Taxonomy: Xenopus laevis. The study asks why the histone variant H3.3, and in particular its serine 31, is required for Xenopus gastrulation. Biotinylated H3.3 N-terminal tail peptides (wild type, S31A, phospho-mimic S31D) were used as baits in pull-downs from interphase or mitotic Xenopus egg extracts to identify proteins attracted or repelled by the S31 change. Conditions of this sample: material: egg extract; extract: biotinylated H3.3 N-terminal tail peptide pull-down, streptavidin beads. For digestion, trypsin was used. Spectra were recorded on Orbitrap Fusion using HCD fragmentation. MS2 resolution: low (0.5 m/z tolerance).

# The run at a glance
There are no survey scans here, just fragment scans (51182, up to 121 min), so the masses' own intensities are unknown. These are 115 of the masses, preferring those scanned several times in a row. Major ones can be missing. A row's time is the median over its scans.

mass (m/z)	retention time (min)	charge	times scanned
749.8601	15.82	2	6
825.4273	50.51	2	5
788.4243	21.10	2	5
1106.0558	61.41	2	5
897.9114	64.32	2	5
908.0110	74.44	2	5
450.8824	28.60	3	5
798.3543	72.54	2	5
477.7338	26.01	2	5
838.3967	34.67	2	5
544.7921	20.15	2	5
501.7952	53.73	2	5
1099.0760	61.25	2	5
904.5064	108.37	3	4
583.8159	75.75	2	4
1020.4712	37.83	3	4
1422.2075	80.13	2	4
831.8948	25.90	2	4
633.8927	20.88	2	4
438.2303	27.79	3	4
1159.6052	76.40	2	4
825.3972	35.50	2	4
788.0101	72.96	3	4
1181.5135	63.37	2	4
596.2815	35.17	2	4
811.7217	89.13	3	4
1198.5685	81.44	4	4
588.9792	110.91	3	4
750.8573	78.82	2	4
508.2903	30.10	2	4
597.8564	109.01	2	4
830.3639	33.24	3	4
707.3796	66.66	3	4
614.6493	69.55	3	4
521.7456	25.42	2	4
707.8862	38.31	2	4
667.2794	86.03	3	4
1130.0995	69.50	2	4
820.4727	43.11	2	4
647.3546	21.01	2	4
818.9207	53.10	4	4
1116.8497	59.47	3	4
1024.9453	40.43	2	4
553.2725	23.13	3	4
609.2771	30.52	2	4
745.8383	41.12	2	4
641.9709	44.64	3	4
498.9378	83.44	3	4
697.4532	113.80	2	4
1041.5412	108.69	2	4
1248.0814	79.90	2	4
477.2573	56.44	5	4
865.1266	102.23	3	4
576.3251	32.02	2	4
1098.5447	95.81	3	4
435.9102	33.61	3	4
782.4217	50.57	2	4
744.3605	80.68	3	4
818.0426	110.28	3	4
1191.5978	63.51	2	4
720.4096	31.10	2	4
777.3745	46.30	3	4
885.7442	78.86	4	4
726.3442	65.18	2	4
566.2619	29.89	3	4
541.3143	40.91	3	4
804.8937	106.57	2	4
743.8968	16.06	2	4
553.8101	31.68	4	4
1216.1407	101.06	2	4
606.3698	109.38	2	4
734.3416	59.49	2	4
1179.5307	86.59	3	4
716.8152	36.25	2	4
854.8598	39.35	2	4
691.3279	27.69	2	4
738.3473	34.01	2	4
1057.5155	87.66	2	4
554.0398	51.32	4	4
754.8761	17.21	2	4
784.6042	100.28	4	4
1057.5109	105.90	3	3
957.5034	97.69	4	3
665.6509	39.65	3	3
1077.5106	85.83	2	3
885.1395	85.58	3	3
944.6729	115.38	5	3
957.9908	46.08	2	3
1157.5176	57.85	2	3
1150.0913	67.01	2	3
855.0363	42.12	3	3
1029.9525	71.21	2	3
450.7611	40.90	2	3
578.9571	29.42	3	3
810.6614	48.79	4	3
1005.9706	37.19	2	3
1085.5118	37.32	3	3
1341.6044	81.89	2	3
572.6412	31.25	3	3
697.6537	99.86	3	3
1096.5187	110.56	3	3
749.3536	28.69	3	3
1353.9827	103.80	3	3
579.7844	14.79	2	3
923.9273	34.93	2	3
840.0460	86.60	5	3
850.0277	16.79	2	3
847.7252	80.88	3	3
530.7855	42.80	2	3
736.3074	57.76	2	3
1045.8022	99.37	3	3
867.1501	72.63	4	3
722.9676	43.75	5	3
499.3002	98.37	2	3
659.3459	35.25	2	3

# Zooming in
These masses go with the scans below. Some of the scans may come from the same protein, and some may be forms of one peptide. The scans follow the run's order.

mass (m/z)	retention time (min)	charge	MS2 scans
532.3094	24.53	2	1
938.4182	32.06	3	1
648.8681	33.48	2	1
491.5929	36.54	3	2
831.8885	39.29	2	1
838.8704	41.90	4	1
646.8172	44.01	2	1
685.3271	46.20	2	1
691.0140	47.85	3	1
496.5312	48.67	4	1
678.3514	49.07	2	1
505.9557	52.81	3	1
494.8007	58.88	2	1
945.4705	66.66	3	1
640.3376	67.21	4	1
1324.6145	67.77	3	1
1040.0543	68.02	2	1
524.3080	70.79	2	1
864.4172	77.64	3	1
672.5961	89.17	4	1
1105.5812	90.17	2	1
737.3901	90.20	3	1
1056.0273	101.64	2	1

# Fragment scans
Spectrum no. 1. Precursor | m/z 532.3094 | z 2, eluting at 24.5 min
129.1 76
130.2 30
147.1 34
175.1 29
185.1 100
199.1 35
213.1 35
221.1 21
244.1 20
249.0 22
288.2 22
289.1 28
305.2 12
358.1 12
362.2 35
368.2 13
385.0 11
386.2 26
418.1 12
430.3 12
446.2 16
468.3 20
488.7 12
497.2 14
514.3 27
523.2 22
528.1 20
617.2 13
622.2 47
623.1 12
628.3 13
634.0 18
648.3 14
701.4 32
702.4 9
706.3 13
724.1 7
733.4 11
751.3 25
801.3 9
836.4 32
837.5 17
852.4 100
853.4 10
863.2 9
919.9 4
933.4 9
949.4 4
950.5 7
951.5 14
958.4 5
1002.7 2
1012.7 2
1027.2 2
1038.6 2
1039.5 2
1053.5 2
What each peak is: none made
Plausible peptides: no confident match

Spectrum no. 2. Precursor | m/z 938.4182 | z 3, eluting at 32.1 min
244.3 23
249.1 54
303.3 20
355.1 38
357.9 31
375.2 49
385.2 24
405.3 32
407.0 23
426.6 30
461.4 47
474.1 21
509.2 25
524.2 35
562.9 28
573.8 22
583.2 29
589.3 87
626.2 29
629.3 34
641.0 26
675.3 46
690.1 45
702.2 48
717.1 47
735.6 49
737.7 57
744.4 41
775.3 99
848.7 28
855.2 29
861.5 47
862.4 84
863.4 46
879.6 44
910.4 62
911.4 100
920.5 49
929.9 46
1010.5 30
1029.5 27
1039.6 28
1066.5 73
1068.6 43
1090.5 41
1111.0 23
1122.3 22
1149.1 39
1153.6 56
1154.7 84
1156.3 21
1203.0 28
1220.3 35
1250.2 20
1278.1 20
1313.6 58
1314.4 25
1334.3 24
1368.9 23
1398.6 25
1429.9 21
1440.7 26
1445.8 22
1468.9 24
What each peak is: y(7) (775.3); y(5) (589.3); y(8) (862.4); y(10) (1066.5); y(17)(2+) (910.4); y(25)(2+) (1313.6); y(11) (1153.6); b(4) (375.2); y(4) (461.4); y(8) isotope (863.4); y(23)(2+) (1220.3); b(14) (1445.8); y(24)(2+) (1278.1); y(2) (303.3)
Plausible peptides:
#1 TSADESAFQGHDQANTSGFSSVQSAQR - near certain, 99%
Protein: Uncharacterized protein LOC108714722 isoform X1 (LOC108714722, A0A8J1MZY8)

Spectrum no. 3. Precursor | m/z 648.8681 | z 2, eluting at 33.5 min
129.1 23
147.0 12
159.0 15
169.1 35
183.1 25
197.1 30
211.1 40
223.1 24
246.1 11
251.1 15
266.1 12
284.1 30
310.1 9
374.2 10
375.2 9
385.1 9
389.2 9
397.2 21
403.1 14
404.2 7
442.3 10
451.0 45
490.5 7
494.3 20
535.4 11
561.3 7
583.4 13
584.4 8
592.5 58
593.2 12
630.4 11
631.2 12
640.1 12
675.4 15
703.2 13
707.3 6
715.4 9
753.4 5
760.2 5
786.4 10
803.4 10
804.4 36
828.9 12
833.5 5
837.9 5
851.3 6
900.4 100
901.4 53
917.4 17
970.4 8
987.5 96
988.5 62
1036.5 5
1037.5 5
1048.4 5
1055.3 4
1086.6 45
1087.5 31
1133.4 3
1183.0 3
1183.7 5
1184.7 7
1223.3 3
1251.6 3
What each peak is: y(8) (900.4); y(9) (987.5); y(9) isotope (988.5); y(11)(2+) (592.5); y(8) isotope (901.4); y(8)(2+) (451.0); y(10) (1086.6); b(2) (211.1); y(10) isotope (1087.5); a(2) (183.1); b(4) (397.2); b(5) (494.3); y(6) (675.4); y(11)-H2O(2+) (583.4); precursor-H2O(2+) (640.1); y(7)-NH3 (786.4); y(7) (803.4); b(3) (310.1); y(5) (561.3); y(11) (1183.7)
Plausible peptides:
#1 LPVSPQNTVSVR - near certain, 99%
Protein: Zona pellucida sperm-binding protein 3 (zp3.S, Q91728)

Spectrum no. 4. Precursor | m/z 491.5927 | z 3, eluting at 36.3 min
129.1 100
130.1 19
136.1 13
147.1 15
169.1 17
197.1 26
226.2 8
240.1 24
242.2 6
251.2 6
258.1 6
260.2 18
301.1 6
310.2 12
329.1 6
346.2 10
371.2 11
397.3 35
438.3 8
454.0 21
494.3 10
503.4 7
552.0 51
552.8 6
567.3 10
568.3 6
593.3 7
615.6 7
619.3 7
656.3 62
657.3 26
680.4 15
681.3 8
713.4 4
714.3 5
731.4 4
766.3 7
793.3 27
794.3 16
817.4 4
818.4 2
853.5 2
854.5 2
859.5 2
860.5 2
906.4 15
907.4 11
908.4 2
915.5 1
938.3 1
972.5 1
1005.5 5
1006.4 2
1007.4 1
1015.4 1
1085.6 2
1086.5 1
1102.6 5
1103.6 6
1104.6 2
What each peak is: y(5) (656.3); y(9)(2+) (552.0); y(6)(2+) (397.3); y(6) (793.3); y(5) isotope (657.3); y(7)(2+) or y(11)(3+) (454.0); y(6) isotope (794.3); y(7) (906.4); b(6) or y(11)(2+) (680.4); imm. Y (136.1); b(3) (371.2); b(5) (567.3); y(3) (346.2); y(8)(2+) (503.4); y(8) (1005.5); y(9) (1102.6); b(7) (817.4); y(8) isotope (1006.4); b(7) isotope (818.4)
Plausible peptides:
#1 (+42.01)-AEKPVLHYFNGR - near certain, 99%
Protein: glutathione transferase (gsta1.L, A0A8J0V488)

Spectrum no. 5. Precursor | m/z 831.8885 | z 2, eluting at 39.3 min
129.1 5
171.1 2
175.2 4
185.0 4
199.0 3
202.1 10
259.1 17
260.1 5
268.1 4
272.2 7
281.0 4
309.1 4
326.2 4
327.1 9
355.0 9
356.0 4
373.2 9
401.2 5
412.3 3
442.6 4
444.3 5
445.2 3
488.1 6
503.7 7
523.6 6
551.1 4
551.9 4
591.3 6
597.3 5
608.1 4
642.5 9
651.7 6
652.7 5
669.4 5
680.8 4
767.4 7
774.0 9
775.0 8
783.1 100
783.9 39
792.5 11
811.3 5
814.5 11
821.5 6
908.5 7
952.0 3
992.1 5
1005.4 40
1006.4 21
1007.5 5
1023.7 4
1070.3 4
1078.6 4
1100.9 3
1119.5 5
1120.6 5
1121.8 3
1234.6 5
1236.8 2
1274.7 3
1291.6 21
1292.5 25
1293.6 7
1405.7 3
What each peak is: y(9) (1005.4); y(9) isotope (1006.4); y(12) (1291.6); b(3) (259.1); b(2) (202.1); y(3) (373.2); b(4)-NH3 (355.0); y(2) (272.2); y(8) (908.5); y(5) (591.3); y(7) (821.5); a(5) (401.2); y(10) (1119.5); y(11) (1234.6); y(4) (444.3); y(1) (175.2); b(2)-NH3 (185.0); b(5)-NH3 (412.3)
Plausible peptides:
#1 SNGIGDNPSTEFATPR - near certain, 99%
Protein: Lipopolysaccharide-responsive and beige-like anchor protein isoform X1 (LOC108699406, A0A8J1MUL7)

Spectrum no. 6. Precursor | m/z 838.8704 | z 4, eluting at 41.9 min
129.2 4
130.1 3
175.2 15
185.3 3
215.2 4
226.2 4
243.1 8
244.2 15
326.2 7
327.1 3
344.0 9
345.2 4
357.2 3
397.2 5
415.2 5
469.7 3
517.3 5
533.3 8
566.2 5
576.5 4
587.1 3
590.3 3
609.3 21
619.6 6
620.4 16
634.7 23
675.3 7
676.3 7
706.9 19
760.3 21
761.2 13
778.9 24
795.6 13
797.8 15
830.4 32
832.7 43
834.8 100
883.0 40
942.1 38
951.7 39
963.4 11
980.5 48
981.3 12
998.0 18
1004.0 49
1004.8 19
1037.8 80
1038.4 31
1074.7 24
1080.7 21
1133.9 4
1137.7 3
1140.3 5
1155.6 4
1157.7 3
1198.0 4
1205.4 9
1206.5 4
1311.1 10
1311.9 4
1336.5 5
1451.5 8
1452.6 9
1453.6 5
What each peak is: precursor-H2O(4+) (834.8); y(28)(3+) (1037.8); y(27)(3+) (1004.0); y(26)(3+) (980.5); y(15)(2+) (832.7); y(16)(2+) (883.0); y(17)(2+) (951.7); y(25)(3+) (942.1); b(8) (830.4); y(19)(2+) or b(10) (1074.7); y(17)(3+) (634.7); b(19)(2+) or y(29)(3+) (1080.7); y(6) (620.4); b(21)(3+) (797.8); y(1) (175.2); y(9) (963.4); b(3) (344.0); b(11) (1205.4); y(5) (533.3); b(13) (1451.5); b(2) (243.1); b(3)-H2O (326.2); b(4)-H2O (397.2); y(20)(2+) (1140.3); b(4) (415.2); b(12) (1336.5); a(2) (215.2); b(11) isotope (1206.5)
Plausible peptides:
#1 (+42.01)-AETADGSREDMMDHTSQVRDDTEISSTAVR - near certain, 99%
Protein: Splicing factor 3B subunit 2 isoform X1 (sf3b2.S, A0A8J0V556)

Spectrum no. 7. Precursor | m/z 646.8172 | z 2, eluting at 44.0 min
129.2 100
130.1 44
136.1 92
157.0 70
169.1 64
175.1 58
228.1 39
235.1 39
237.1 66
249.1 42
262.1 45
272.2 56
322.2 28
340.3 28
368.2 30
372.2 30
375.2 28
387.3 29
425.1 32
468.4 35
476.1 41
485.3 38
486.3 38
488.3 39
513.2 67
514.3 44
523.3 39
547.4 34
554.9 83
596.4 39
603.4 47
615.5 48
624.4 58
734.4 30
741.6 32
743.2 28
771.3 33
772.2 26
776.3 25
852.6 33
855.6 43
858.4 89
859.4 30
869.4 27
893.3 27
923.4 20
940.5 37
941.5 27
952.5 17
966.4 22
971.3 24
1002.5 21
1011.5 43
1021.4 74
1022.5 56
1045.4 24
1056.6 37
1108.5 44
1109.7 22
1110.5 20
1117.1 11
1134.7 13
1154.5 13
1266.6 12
What each peak is: imm. Y (136.1); y(7) (858.4); y(8) (1021.4); y(1)-H2O (157.0); y(5) (624.4); y(1) (175.1); y(8) isotope (1022.5); b(3) (272.2); y(10)(2+) (603.4); y(4) (523.3); y(6) (771.3); y(7) isotope (859.4); y(9) (1134.7)
Plausible peptides:
#1 SAIYSFTGYQR - near certain, 99%
Protein: non-specific serine/threonine protein kinase (lrrk1.L, A0A8J1MP45)

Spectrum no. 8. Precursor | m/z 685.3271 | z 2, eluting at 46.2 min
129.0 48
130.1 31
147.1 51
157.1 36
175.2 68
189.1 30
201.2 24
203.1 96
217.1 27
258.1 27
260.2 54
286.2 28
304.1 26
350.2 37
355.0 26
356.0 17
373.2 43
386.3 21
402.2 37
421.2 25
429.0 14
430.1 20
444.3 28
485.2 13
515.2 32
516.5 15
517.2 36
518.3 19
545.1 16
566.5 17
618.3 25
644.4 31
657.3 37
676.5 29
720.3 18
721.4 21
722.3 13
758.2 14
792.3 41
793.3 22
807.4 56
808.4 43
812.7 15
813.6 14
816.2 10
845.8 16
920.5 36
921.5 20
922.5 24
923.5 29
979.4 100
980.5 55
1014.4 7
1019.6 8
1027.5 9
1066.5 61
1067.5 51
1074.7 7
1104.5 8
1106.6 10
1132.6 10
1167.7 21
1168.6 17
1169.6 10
What each peak is: y(9) (979.4); b(2) (203.1); y(10) (1066.5); y(7) (807.4); y(9) isotope (980.5); y(2) (260.2); y(1) (147.1); y(10) isotope (1067.5); y(1)-H2O (129.0); y(3) (373.2); y(5) (515.2); y(6) (644.4); precursor-H2O(2+) (676.5); y(4) (444.3); b(3)-H2O (286.2); b(3) (304.1); y(8) (922.5); y(11) (1167.7); b(5)-H2O (430.1); y(11) isotope (1168.6); b(6)-H2O (545.1)
Plausible peptides:
#1 SDTSGDYEAALLK - near certain, 99%
Protein: Annexin (anxa3.L, Q6GQ58)

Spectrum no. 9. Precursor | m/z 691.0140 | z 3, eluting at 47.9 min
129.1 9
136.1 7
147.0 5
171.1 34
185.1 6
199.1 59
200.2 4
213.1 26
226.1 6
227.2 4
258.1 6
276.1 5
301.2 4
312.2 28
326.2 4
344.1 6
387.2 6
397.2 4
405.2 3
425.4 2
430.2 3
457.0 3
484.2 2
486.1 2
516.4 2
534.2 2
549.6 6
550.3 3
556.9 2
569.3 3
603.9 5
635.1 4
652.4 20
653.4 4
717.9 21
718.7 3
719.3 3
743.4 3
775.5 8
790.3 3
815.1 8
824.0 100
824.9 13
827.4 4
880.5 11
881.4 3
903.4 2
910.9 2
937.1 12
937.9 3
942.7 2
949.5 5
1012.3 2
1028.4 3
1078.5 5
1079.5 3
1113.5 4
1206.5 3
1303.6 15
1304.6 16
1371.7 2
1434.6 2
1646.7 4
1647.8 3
What each peak is: y(14)(2+) (824.0); b(2) (199.1); a(2) (171.1); b(3) (312.2); b(4)(2+) (213.1); y(12)(2+) (717.9); y(11)(2+) (652.4); y(11) isotope (1304.6); y(11) (1303.6); y(16)(2+) (937.1); y(15)(2+) (880.5); y(1)-H2O (129.1); y(14)-H2O(2+) (815.1); y(13)(2+) (775.5); y(2)-H2O (258.1); y(3)-H2O (387.2); y(1) (147.0); y(8) (949.5); y(9) (1078.5); y(2) (276.1); y(10)(2+) (603.9); y(14) (1646.7); y(3) (405.2); y(14) isotope (1647.8); y(9) isotope (1079.5); y(10) (1206.5); y(4) (534.2); y(12) (1434.6); b(4) (425.4)
Plausible peptides:
#1 VVLIPDMPKEENATEEEK - near certain, 99%
Protein: LOC100036826 protein (vat1.S, B1H1N8)

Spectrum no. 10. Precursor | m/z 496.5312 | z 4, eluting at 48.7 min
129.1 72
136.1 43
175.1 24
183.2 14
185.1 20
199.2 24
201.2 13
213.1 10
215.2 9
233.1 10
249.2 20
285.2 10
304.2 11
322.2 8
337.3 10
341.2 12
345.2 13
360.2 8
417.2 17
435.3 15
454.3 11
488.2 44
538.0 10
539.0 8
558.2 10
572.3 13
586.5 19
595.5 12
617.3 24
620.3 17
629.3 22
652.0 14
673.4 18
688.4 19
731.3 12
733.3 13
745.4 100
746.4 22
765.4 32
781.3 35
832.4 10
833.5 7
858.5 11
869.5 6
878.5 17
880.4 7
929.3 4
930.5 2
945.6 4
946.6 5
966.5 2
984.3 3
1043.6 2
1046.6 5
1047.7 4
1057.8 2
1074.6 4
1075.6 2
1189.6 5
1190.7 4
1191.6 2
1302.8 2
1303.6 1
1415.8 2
What each peak is: y(1) (175.1); y(10)-H2O(2+) or y(15)(3+) (586.5); y(5) (673.4); y(3)-H2O (417.2); y(15)(2+) (878.5); y(3) (435.3); y(11)(2+) (652.0); y(4) (572.3); y(10)(2+) (595.5); b(6)(2+) (341.2); y(2)-H2O or b(8)(3+) (304.2); y(5)(2+) (337.3); y(9)(2+) (538.0); y(2) (322.2); y(15)-H2O(2+) (869.5); y(10) (1189.6); y(10) isotope (1190.7); y(9) (1074.6); y(9) isotope (1075.6); y(12) (1415.8); y(11) (1302.8); y(11) isotope (1303.6)
Plausible peptides:
#1 KVPDKLLDSNTVTHLFR - near certain, 99%
Protein: Proteasome subunit alpha type (psma6.L, Q6AZR7)

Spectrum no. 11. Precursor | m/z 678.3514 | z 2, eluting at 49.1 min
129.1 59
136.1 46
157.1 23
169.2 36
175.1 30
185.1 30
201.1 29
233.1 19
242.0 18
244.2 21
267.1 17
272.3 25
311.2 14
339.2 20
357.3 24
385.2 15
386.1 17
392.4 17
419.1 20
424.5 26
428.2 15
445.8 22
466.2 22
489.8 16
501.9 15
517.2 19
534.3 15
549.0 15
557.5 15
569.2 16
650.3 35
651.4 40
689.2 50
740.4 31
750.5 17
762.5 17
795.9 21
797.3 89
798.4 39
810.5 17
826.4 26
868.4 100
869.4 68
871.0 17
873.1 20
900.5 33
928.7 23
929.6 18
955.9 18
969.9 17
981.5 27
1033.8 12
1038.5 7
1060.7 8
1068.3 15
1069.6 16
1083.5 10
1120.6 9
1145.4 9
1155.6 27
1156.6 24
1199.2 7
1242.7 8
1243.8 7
What each peak is: y(7) (868.4); y(6) (797.3); y(7) isotope (869.4); imm. Y (136.1); y(6) isotope (798.4); y(5) (650.3); y(1) (175.1); b(2) (201.1); y(10) (1155.6); y(8) (981.5); y(2) (272.3); y(10) isotope (1156.6); y(1)-H2O (157.1); y(3) (386.1); y(11) (1242.7); y(11) isotope (1243.8)
Plausible peptides:
#1 LSSSIAFTYNPR - near certain, 99%
Protein: Lipopolysaccharide-responsive and beige-like anchor protein isoform X1 (LOC108699406, A0A8J1MUL7)

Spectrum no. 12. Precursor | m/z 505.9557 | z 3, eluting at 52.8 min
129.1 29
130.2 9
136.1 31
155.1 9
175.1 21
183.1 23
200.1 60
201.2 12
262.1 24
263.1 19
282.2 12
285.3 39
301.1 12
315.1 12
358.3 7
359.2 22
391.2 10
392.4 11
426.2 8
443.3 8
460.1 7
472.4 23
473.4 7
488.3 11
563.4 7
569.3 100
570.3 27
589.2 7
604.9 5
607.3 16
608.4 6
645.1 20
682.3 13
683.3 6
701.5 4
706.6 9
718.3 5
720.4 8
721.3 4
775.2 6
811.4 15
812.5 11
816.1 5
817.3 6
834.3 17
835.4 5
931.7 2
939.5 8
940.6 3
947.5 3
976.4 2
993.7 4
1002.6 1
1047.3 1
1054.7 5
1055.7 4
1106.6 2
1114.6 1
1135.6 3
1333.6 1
What each peak is: y(5) (569.3); a(2) (200.1); y(5)(2+) (285.3); imm. Y (136.1); y(5) isotope (570.3); y(4) (472.4); y(3) (359.2); y(1) (175.1); y(11)(2+) (645.1); b(7) (834.3); y(7) (811.4); y(6) (682.3); b(3) (391.2); y(8) (939.5); y(4) isotope (473.4); y(10)(2+) (563.4); b(7)-NH3 (817.3); y(6) isotope (683.3); y(9) (1054.7); b(7) isotope (835.4); y(12)(2+) (701.5); y(8) isotope (940.6); b(8) (947.5)
Plausible peptides:
#1 NLYADKEIPLALR - near certain, 99%
Protein: Eukaryotic translation initiation factor 3 subunit E-A (eif3e-a, Q05AY2) (or a close relative)

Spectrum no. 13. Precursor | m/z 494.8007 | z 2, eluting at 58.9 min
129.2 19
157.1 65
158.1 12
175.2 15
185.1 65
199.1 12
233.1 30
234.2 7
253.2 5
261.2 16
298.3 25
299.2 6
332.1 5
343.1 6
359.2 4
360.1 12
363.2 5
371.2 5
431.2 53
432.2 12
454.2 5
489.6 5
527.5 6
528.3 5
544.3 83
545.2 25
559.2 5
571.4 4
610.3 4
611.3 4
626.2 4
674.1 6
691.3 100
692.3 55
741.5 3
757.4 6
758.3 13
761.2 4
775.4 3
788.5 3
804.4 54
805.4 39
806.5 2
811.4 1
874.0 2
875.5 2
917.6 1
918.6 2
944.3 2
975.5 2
What each peak is: y(6) (691.3); y(5) (544.3); b(2) (185.1); a(2) or y(1)-H2O (157.1); y(6) isotope (692.3); y(7) (804.4); y(4) (431.2); y(5) isotope (545.2); b(3) (298.3); y(1) (175.2); y(4) isotope (432.2); y(3) (360.1); y(3)-NH3 (343.1); b(6)-H2O (611.3)
Plausible peptides:
#1 ALLFLANAR - near certain, 99%
Protein: Annexin (anxa3.L, Q6GQ58)

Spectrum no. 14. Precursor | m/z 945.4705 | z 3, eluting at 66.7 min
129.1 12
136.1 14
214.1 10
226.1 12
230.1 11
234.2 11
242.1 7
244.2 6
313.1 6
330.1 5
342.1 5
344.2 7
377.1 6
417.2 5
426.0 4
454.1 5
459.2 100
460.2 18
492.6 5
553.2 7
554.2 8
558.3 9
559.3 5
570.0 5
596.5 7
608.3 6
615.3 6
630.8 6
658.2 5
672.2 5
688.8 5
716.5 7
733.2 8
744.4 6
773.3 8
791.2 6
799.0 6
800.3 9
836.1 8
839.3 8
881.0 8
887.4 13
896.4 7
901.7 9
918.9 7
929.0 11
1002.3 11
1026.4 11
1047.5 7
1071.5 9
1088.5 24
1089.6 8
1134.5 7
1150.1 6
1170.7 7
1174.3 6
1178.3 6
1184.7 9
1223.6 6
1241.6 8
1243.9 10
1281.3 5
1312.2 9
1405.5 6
What each peak is: y(4) (459.2); y(10) (1088.5); y(4) isotope (460.2); imm. Y (136.1); b(8) or y(8) (887.4); y(1)-H2O (129.1); y(2) (234.2); y(4)(2+) (230.1); a(2) (214.1); b(10) (1071.5); b(11) (1184.7); y(7) (800.3); y(5) (558.3); y(10) isotope (1089.6); b(7)-NH3 (773.3); b(6) (733.2); b(12) (1241.6); b(2) (242.1); b(5)-NH3 (553.2); b(14)-H2O(2+) (744.4); a(3) (313.1); b(12)-H2O (1223.6)
Plausible peptides:
#1 QLVNDYGPPSLGYTQISNSNQVPQSK - near certain, 99%
Protein: Cyclin-dependent kinase 2-associated protein (cdk2ap1.L, A0A1L8I1J6)

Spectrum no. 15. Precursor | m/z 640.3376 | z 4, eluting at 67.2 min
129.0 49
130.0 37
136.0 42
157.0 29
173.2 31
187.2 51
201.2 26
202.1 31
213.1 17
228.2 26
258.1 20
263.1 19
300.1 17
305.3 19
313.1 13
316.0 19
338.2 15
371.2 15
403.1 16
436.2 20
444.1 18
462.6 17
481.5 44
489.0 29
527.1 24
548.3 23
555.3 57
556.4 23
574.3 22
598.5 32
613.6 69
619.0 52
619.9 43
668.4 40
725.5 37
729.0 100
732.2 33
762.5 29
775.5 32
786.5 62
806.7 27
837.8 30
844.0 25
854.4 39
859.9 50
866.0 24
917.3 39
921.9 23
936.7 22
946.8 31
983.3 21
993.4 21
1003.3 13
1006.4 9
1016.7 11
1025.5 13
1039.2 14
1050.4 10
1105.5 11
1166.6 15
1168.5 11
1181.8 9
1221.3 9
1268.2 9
What each peak is: b(5) (555.3); a(1) or y(1)-H2O (129.0); b(6) (668.4); y(15)(2+) (917.3); b(8) (854.4); b(7) (725.5); y(12)(2+) (732.2); a(2) (228.2); y(14)-H2O(2+) (844.0); b(5) isotope (556.4); y(5) (574.3); b(9) (983.3); b(17)(2+) or y(17)-H2O(2+) (993.4); y(4)-NH3 (444.1); b(3)-NH3 (338.2); y(10) (1168.5)
Plausible peptides:
#1 RVVEALGEELFM(+15.99)EAHKEILNSK - near certain, 99%
Protein: glutathione transferase (gstt1.L, Q6INS0)

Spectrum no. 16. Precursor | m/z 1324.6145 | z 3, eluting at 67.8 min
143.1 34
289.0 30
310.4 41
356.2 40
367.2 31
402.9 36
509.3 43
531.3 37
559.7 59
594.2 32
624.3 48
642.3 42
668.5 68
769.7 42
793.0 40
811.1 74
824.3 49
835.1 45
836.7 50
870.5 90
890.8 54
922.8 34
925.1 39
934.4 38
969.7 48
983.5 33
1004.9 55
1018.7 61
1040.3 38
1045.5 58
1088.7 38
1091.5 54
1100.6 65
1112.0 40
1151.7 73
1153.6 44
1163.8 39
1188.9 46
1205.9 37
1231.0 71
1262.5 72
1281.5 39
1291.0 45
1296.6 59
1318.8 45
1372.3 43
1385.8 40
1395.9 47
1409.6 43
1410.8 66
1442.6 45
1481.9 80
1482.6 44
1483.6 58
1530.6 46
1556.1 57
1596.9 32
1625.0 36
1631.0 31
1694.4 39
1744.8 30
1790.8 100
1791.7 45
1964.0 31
What each peak is: y(17) (1790.8); y(10) (1151.7); b(28)(2+) (1410.8); b(19)(2+) (1004.9); b(21)(2+) (1091.5); b(18)(2+) (969.7); y(17) isotope (1791.7); b(13) (1482.6); y(12) (1409.6); b(26)(2+) (1281.5); y(22)(2+) (1088.7); b(20)(2+) (1040.3); b(5) (531.3)
Plausible peptides:
#1 AEESNKPDEPQEQPDTAAAATPAAAAEEEAAQVEITYK selected as M+1 - toss-up, 55%
Protein: LOC100036826 protein (vat1.S, B1H1N8), if the peptide is right

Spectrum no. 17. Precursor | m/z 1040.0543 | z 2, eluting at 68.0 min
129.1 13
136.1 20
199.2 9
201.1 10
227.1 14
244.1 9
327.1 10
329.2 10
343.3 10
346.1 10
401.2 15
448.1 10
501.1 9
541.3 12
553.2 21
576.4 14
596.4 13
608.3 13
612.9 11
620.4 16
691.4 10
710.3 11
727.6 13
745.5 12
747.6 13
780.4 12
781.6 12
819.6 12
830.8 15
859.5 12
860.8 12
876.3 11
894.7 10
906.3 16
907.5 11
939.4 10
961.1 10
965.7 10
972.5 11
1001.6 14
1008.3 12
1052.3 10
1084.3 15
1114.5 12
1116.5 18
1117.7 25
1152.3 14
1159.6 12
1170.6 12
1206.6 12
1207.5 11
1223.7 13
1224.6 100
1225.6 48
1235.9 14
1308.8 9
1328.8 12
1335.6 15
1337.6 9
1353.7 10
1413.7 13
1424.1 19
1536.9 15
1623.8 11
What each peak is: y(11) (1224.6); y(11) isotope (1225.6); y(14) (1536.9); b(2) (227.1); b(7) (727.6); y(1)-H2O (129.1); y(11)-H2O (1206.6); b(7)-NH3 (710.3); y(15) (1623.8); y(11)-H2O isotope (1207.5); y(11)(2+) (612.9); y(4) (448.1); y(6) (691.4); y(8) (939.4); y(3)-H2O (329.2); a(2) (199.2)
Plausible peptides:
#1 LLTQSLAQPTSFTQDTLSK - near certain, 99%
Protein: Tonsoku-like protein (LOC108719487, A0A8J1L1R0)

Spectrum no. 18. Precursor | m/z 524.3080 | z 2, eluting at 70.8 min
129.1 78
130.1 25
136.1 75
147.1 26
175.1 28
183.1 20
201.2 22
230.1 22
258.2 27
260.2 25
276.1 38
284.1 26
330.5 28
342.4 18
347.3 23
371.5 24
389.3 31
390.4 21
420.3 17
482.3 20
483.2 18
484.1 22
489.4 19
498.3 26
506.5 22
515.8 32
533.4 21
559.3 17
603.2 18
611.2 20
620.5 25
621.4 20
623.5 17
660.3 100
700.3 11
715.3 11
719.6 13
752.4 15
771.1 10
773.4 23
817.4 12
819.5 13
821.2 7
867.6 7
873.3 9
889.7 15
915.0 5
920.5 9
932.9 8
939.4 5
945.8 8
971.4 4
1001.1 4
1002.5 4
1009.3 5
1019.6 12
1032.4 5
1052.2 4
What each peak is: none made
Plausible peptides: no confident match

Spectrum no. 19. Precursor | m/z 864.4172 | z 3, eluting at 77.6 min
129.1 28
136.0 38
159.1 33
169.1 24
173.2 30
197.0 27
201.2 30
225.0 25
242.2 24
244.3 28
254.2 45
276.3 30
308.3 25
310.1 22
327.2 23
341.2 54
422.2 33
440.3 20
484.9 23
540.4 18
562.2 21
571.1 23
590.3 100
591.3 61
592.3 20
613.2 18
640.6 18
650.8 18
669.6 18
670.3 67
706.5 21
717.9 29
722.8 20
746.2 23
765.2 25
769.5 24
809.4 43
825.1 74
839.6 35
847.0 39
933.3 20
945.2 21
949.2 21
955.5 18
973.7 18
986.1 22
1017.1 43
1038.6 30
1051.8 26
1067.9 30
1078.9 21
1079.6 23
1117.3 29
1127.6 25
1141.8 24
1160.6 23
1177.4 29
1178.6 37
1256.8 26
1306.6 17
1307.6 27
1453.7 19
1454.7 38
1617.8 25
What each peak is: y(5) (590.3); b(4)-H2O (341.2); b(3)-H2O (254.2); y(13)(2+) (809.4); y(17)(2+) (1017.1); imm. Y (136.0); y(3) (422.2); b(2) (159.1); y(18)(2+) (1067.9); y(19)(2+) (1117.3); y(10) (1177.4); y(1)-H2O (129.1); y(20)(2+) (1160.6); y(8) (949.2); b(5)-H2O (440.3); y(12) (1453.7); y(16)(2+) (973.7); y(11) (1306.6)
Plausible peptides:
#1 GTLSVTSSELYFEVEEDDPAFKK - near certain, 99%
Protein: Lipopolysaccharide-responsive and beige-like anchor protein isoform X1 (LOC108699406, A0A8J1MUL7)

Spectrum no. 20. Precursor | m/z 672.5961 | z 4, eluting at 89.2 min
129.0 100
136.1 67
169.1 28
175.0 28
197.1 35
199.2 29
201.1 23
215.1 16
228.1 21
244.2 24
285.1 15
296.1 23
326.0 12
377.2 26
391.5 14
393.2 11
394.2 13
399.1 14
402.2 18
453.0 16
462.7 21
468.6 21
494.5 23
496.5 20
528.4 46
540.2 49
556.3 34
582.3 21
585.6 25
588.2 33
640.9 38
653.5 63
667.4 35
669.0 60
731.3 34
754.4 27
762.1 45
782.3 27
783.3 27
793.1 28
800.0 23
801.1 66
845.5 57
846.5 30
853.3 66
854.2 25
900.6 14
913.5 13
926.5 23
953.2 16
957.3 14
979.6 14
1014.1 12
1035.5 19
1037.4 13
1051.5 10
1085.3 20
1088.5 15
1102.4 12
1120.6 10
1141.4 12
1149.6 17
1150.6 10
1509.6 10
What each peak is: imm. Y (136.1); y(5) (669.0); y(3)(2+) (197.1); y(4) (556.3); b(15)-H2O(2+) (793.1); y(1) (175.0); y(6) (782.3); y(14)-H2O(2+) (800.0); b(2) (228.1); b(9)(2+) (462.7); y(9) (1085.3); b(18)(2+) (953.2); y(7) (913.5); y(3) (393.2)
Plausible peptides:
#1 KVPALKDGDFLMAESTAMLLYM(+15.99)AR - likely, 80%
#2 KVPALKDGDFLMAESTAM(+15.99)LLYMAR - long shot, 10%
The site of the modification is ambiguous.
Protein: glutathione transferase (gstt1.L, Q6INS0)

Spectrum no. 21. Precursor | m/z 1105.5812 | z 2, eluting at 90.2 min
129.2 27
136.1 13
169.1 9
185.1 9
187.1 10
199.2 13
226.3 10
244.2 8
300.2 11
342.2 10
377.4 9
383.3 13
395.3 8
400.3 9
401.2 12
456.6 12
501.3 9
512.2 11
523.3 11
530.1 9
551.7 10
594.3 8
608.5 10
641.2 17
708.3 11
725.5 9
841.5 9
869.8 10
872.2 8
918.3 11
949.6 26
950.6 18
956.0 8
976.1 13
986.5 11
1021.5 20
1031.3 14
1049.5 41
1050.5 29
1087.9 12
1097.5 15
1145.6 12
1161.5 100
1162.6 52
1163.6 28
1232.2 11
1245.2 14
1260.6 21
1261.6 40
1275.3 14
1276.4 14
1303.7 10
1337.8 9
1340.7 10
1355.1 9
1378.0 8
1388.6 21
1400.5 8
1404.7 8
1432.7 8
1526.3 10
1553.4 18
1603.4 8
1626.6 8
What each peak is: y(11) (1161.5); y(11) isotope (1162.6); b(9) (1049.5); b(11) (1261.6); b(9) isotope (1050.5); y(9) (949.6); y(13) (1388.6); y(12) (1260.6); a(9) (1021.5); b(6)-H2O (641.2); imm. Y (136.1); b(4)-H2O (383.3); b(4) (401.2); b(5)-H2O (512.2); b(3) (300.2); b(2) (187.1); b(2)-H2O (169.1); b(13)(2+) (725.5); b(13)-NH3 (1432.7); y(17)(2+) (956.0)
Plausible peptides:
#1 SVLTEEYKVPDGMVGFIIGR - very likely, 90%
Protein: Far upstream element-binding protein 1 (fubp1.S, A0A8J0V8K7)

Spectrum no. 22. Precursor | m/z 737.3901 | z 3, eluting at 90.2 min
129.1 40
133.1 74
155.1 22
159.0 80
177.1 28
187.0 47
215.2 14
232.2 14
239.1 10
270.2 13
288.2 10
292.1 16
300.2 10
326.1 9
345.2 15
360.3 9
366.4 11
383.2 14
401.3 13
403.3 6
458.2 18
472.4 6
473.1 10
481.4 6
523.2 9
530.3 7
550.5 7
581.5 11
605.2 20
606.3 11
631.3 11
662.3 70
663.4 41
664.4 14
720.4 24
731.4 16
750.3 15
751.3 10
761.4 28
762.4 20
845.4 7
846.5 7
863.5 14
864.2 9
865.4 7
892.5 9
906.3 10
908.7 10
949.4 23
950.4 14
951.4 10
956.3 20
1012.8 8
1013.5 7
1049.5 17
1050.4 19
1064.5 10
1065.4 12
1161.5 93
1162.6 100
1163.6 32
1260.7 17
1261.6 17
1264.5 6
The same neutral mass as scan 21, at another charge and at about the same time. The peaks in common include that scan's b(3), b(4), b(9), b(11), y(9), y(11), y(12) and y(17)(2+).
What each peak is: y(11) (1161.5); a(2) (159.0); y(6) (662.3); b(2) (187.0); y(7) (761.4); y(9) (949.4); y(17)(2+) (956.3); y(5) (605.2); y(4) (458.2); b(11) (1261.6); b(9) (1049.5); y(12) (1260.7); precursor-H2O(3+) (731.4); y(3) (345.2); y(2) (232.2); b(4)-H2O (383.2); b(4) (401.3); y(11)(2+) (581.5); b(3) (300.2); y(10) (1064.5); y(8) (892.5); y(18)(2+) (1012.8); b(5) (530.3)
Plausible peptides:
#1 SVLTEEYKVPDGMVGFIIGR - near certain, 99%
Protein: Far upstream element-binding protein 1 (fubp1.S, A0A8J0V8K7)

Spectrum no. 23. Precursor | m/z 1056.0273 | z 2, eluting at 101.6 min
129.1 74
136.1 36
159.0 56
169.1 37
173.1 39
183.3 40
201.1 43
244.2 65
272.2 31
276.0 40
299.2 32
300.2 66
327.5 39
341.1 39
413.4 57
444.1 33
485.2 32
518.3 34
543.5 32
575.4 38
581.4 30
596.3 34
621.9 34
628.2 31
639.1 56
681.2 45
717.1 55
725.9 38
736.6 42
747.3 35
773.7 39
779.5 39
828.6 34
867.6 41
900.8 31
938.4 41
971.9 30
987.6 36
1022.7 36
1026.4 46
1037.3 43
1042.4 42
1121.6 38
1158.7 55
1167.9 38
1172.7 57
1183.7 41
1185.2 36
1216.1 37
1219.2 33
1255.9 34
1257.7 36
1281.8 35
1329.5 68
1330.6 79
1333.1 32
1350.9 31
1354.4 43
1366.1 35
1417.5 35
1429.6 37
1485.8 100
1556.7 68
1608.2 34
What each peak is: y(12) (1485.8); y(10) (1329.5); y(13) (1556.7); b(2) (300.2); b(3) (413.4); y(5) (681.2); y(7) (938.4); y(2) (276.0); imm. Y (136.1); y(4) (518.3); a(2) (272.2)
Plausible peptides:
#1 WLLAAAGVEFDEQYIETR - near certain, 99%
Protein: glutathione transferase (gsta1.L, A0A8J0V488)

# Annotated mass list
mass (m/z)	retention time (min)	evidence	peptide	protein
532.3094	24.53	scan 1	not assigned	-
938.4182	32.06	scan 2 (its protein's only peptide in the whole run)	TSADESAFQGHDQANTSGFSSVQSAQR	Uncharacterized protein LOC108714722 isoform X1 (A0A8J1MZY8) (rests on one peptide)
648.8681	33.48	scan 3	LPVSPQNTVSVR	zp3.S
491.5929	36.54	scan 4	(+42.01)-AEKPVLHYFNGR	gsta1.L
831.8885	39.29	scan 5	SNGIGDNPSTEFATPR	Lipopolysaccharide-responsive and beige-like anchor protein isoform X1 (A0A8J1MUL7)
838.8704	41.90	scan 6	(+42.01)-AETADGSREDMMDHTSQVRDDTEISSTAVR	sf3b2.S
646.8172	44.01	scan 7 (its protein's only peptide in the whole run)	SAIYSFTGYQR	lrrk1.L (rests on one peptide)
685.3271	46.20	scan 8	SDTSGDYEAALLK	anxa3.L
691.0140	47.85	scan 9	VVLIPDMPKEENATEEEK	vat1.S
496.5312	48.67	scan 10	KVPDKLLDSNTVTHLFR	psma6.L
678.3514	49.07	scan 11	LSSSIAFTYNPR	Lipopolysaccharide-responsive and beige-like anchor protein isoform X1 (A0A8J1MUL7)
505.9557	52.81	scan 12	NLYADKEIPLALR	eif3e-a (or a close relative)
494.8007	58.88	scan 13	ALLFLANAR	anxa3.L
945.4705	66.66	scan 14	QLVNDYGPPSLGYTQISNSNQVPQSK	cdk2ap1.L
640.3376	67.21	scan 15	RVVEALGEELFM(+15.99)EAHKEILNSK	gstt1.L
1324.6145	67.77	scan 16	AEESNKPDEPQEQPDTAAAATPAAAAEEEAAQVEITYK selected as M+1 (uncertain)	vat1.S, if the peptide is right
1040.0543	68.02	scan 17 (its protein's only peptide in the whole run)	LLTQSLAQPTSFTQDTLSK	Tonsoku-like protein (A0A8J1L1R0) (rests on one peptide)
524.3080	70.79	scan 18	not assigned	-
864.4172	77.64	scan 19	GTLSVTSSELYFEVEEDDPAFKK	Lipopolysaccharide-responsive and beige-like anchor protein isoform X1 (A0A8J1MUL7)
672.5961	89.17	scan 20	KVPALKDGDFLMAESTAMLLYM(+15.99)AR (site uncertain)	gstt1.L
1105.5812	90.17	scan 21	SVLTEEYKVPDGMVGFIIGR	fubp1.S
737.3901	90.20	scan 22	SVLTEEYKVPDGMVGFIIGR	fubp1.S
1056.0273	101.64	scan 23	WLLAAAGVEFDEQYIETR	gsta1.L

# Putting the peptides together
- Scans 4 and 23: 2 peptides of glutathione transferase (gsta1.L, A0A8J0V488). These scans cover residues 29-40 and 48-65 of its 247 residues.
- Scans 5, 11 and 19: 3 peptides of Lipopolysaccharide-responsive and beige-like anchor protein isoform X1 (LOC108699406, A0A8J1MUL7). These scans cover residues 408-419, 2051-2073 and 2636-2651 of its 2824 residues.
- Scans 8 and 13: 2 peptides of Annexin (anxa3.L, Q6GQ58). These scans cover residues 155-163 and 305-317 of its 323 residues.
- Scans 15 and 20: 2 peptides of glutathione transferase (gstt1.L, Q6INS0). These scans cover residues 54-77 and 198-219 of its 242 residues.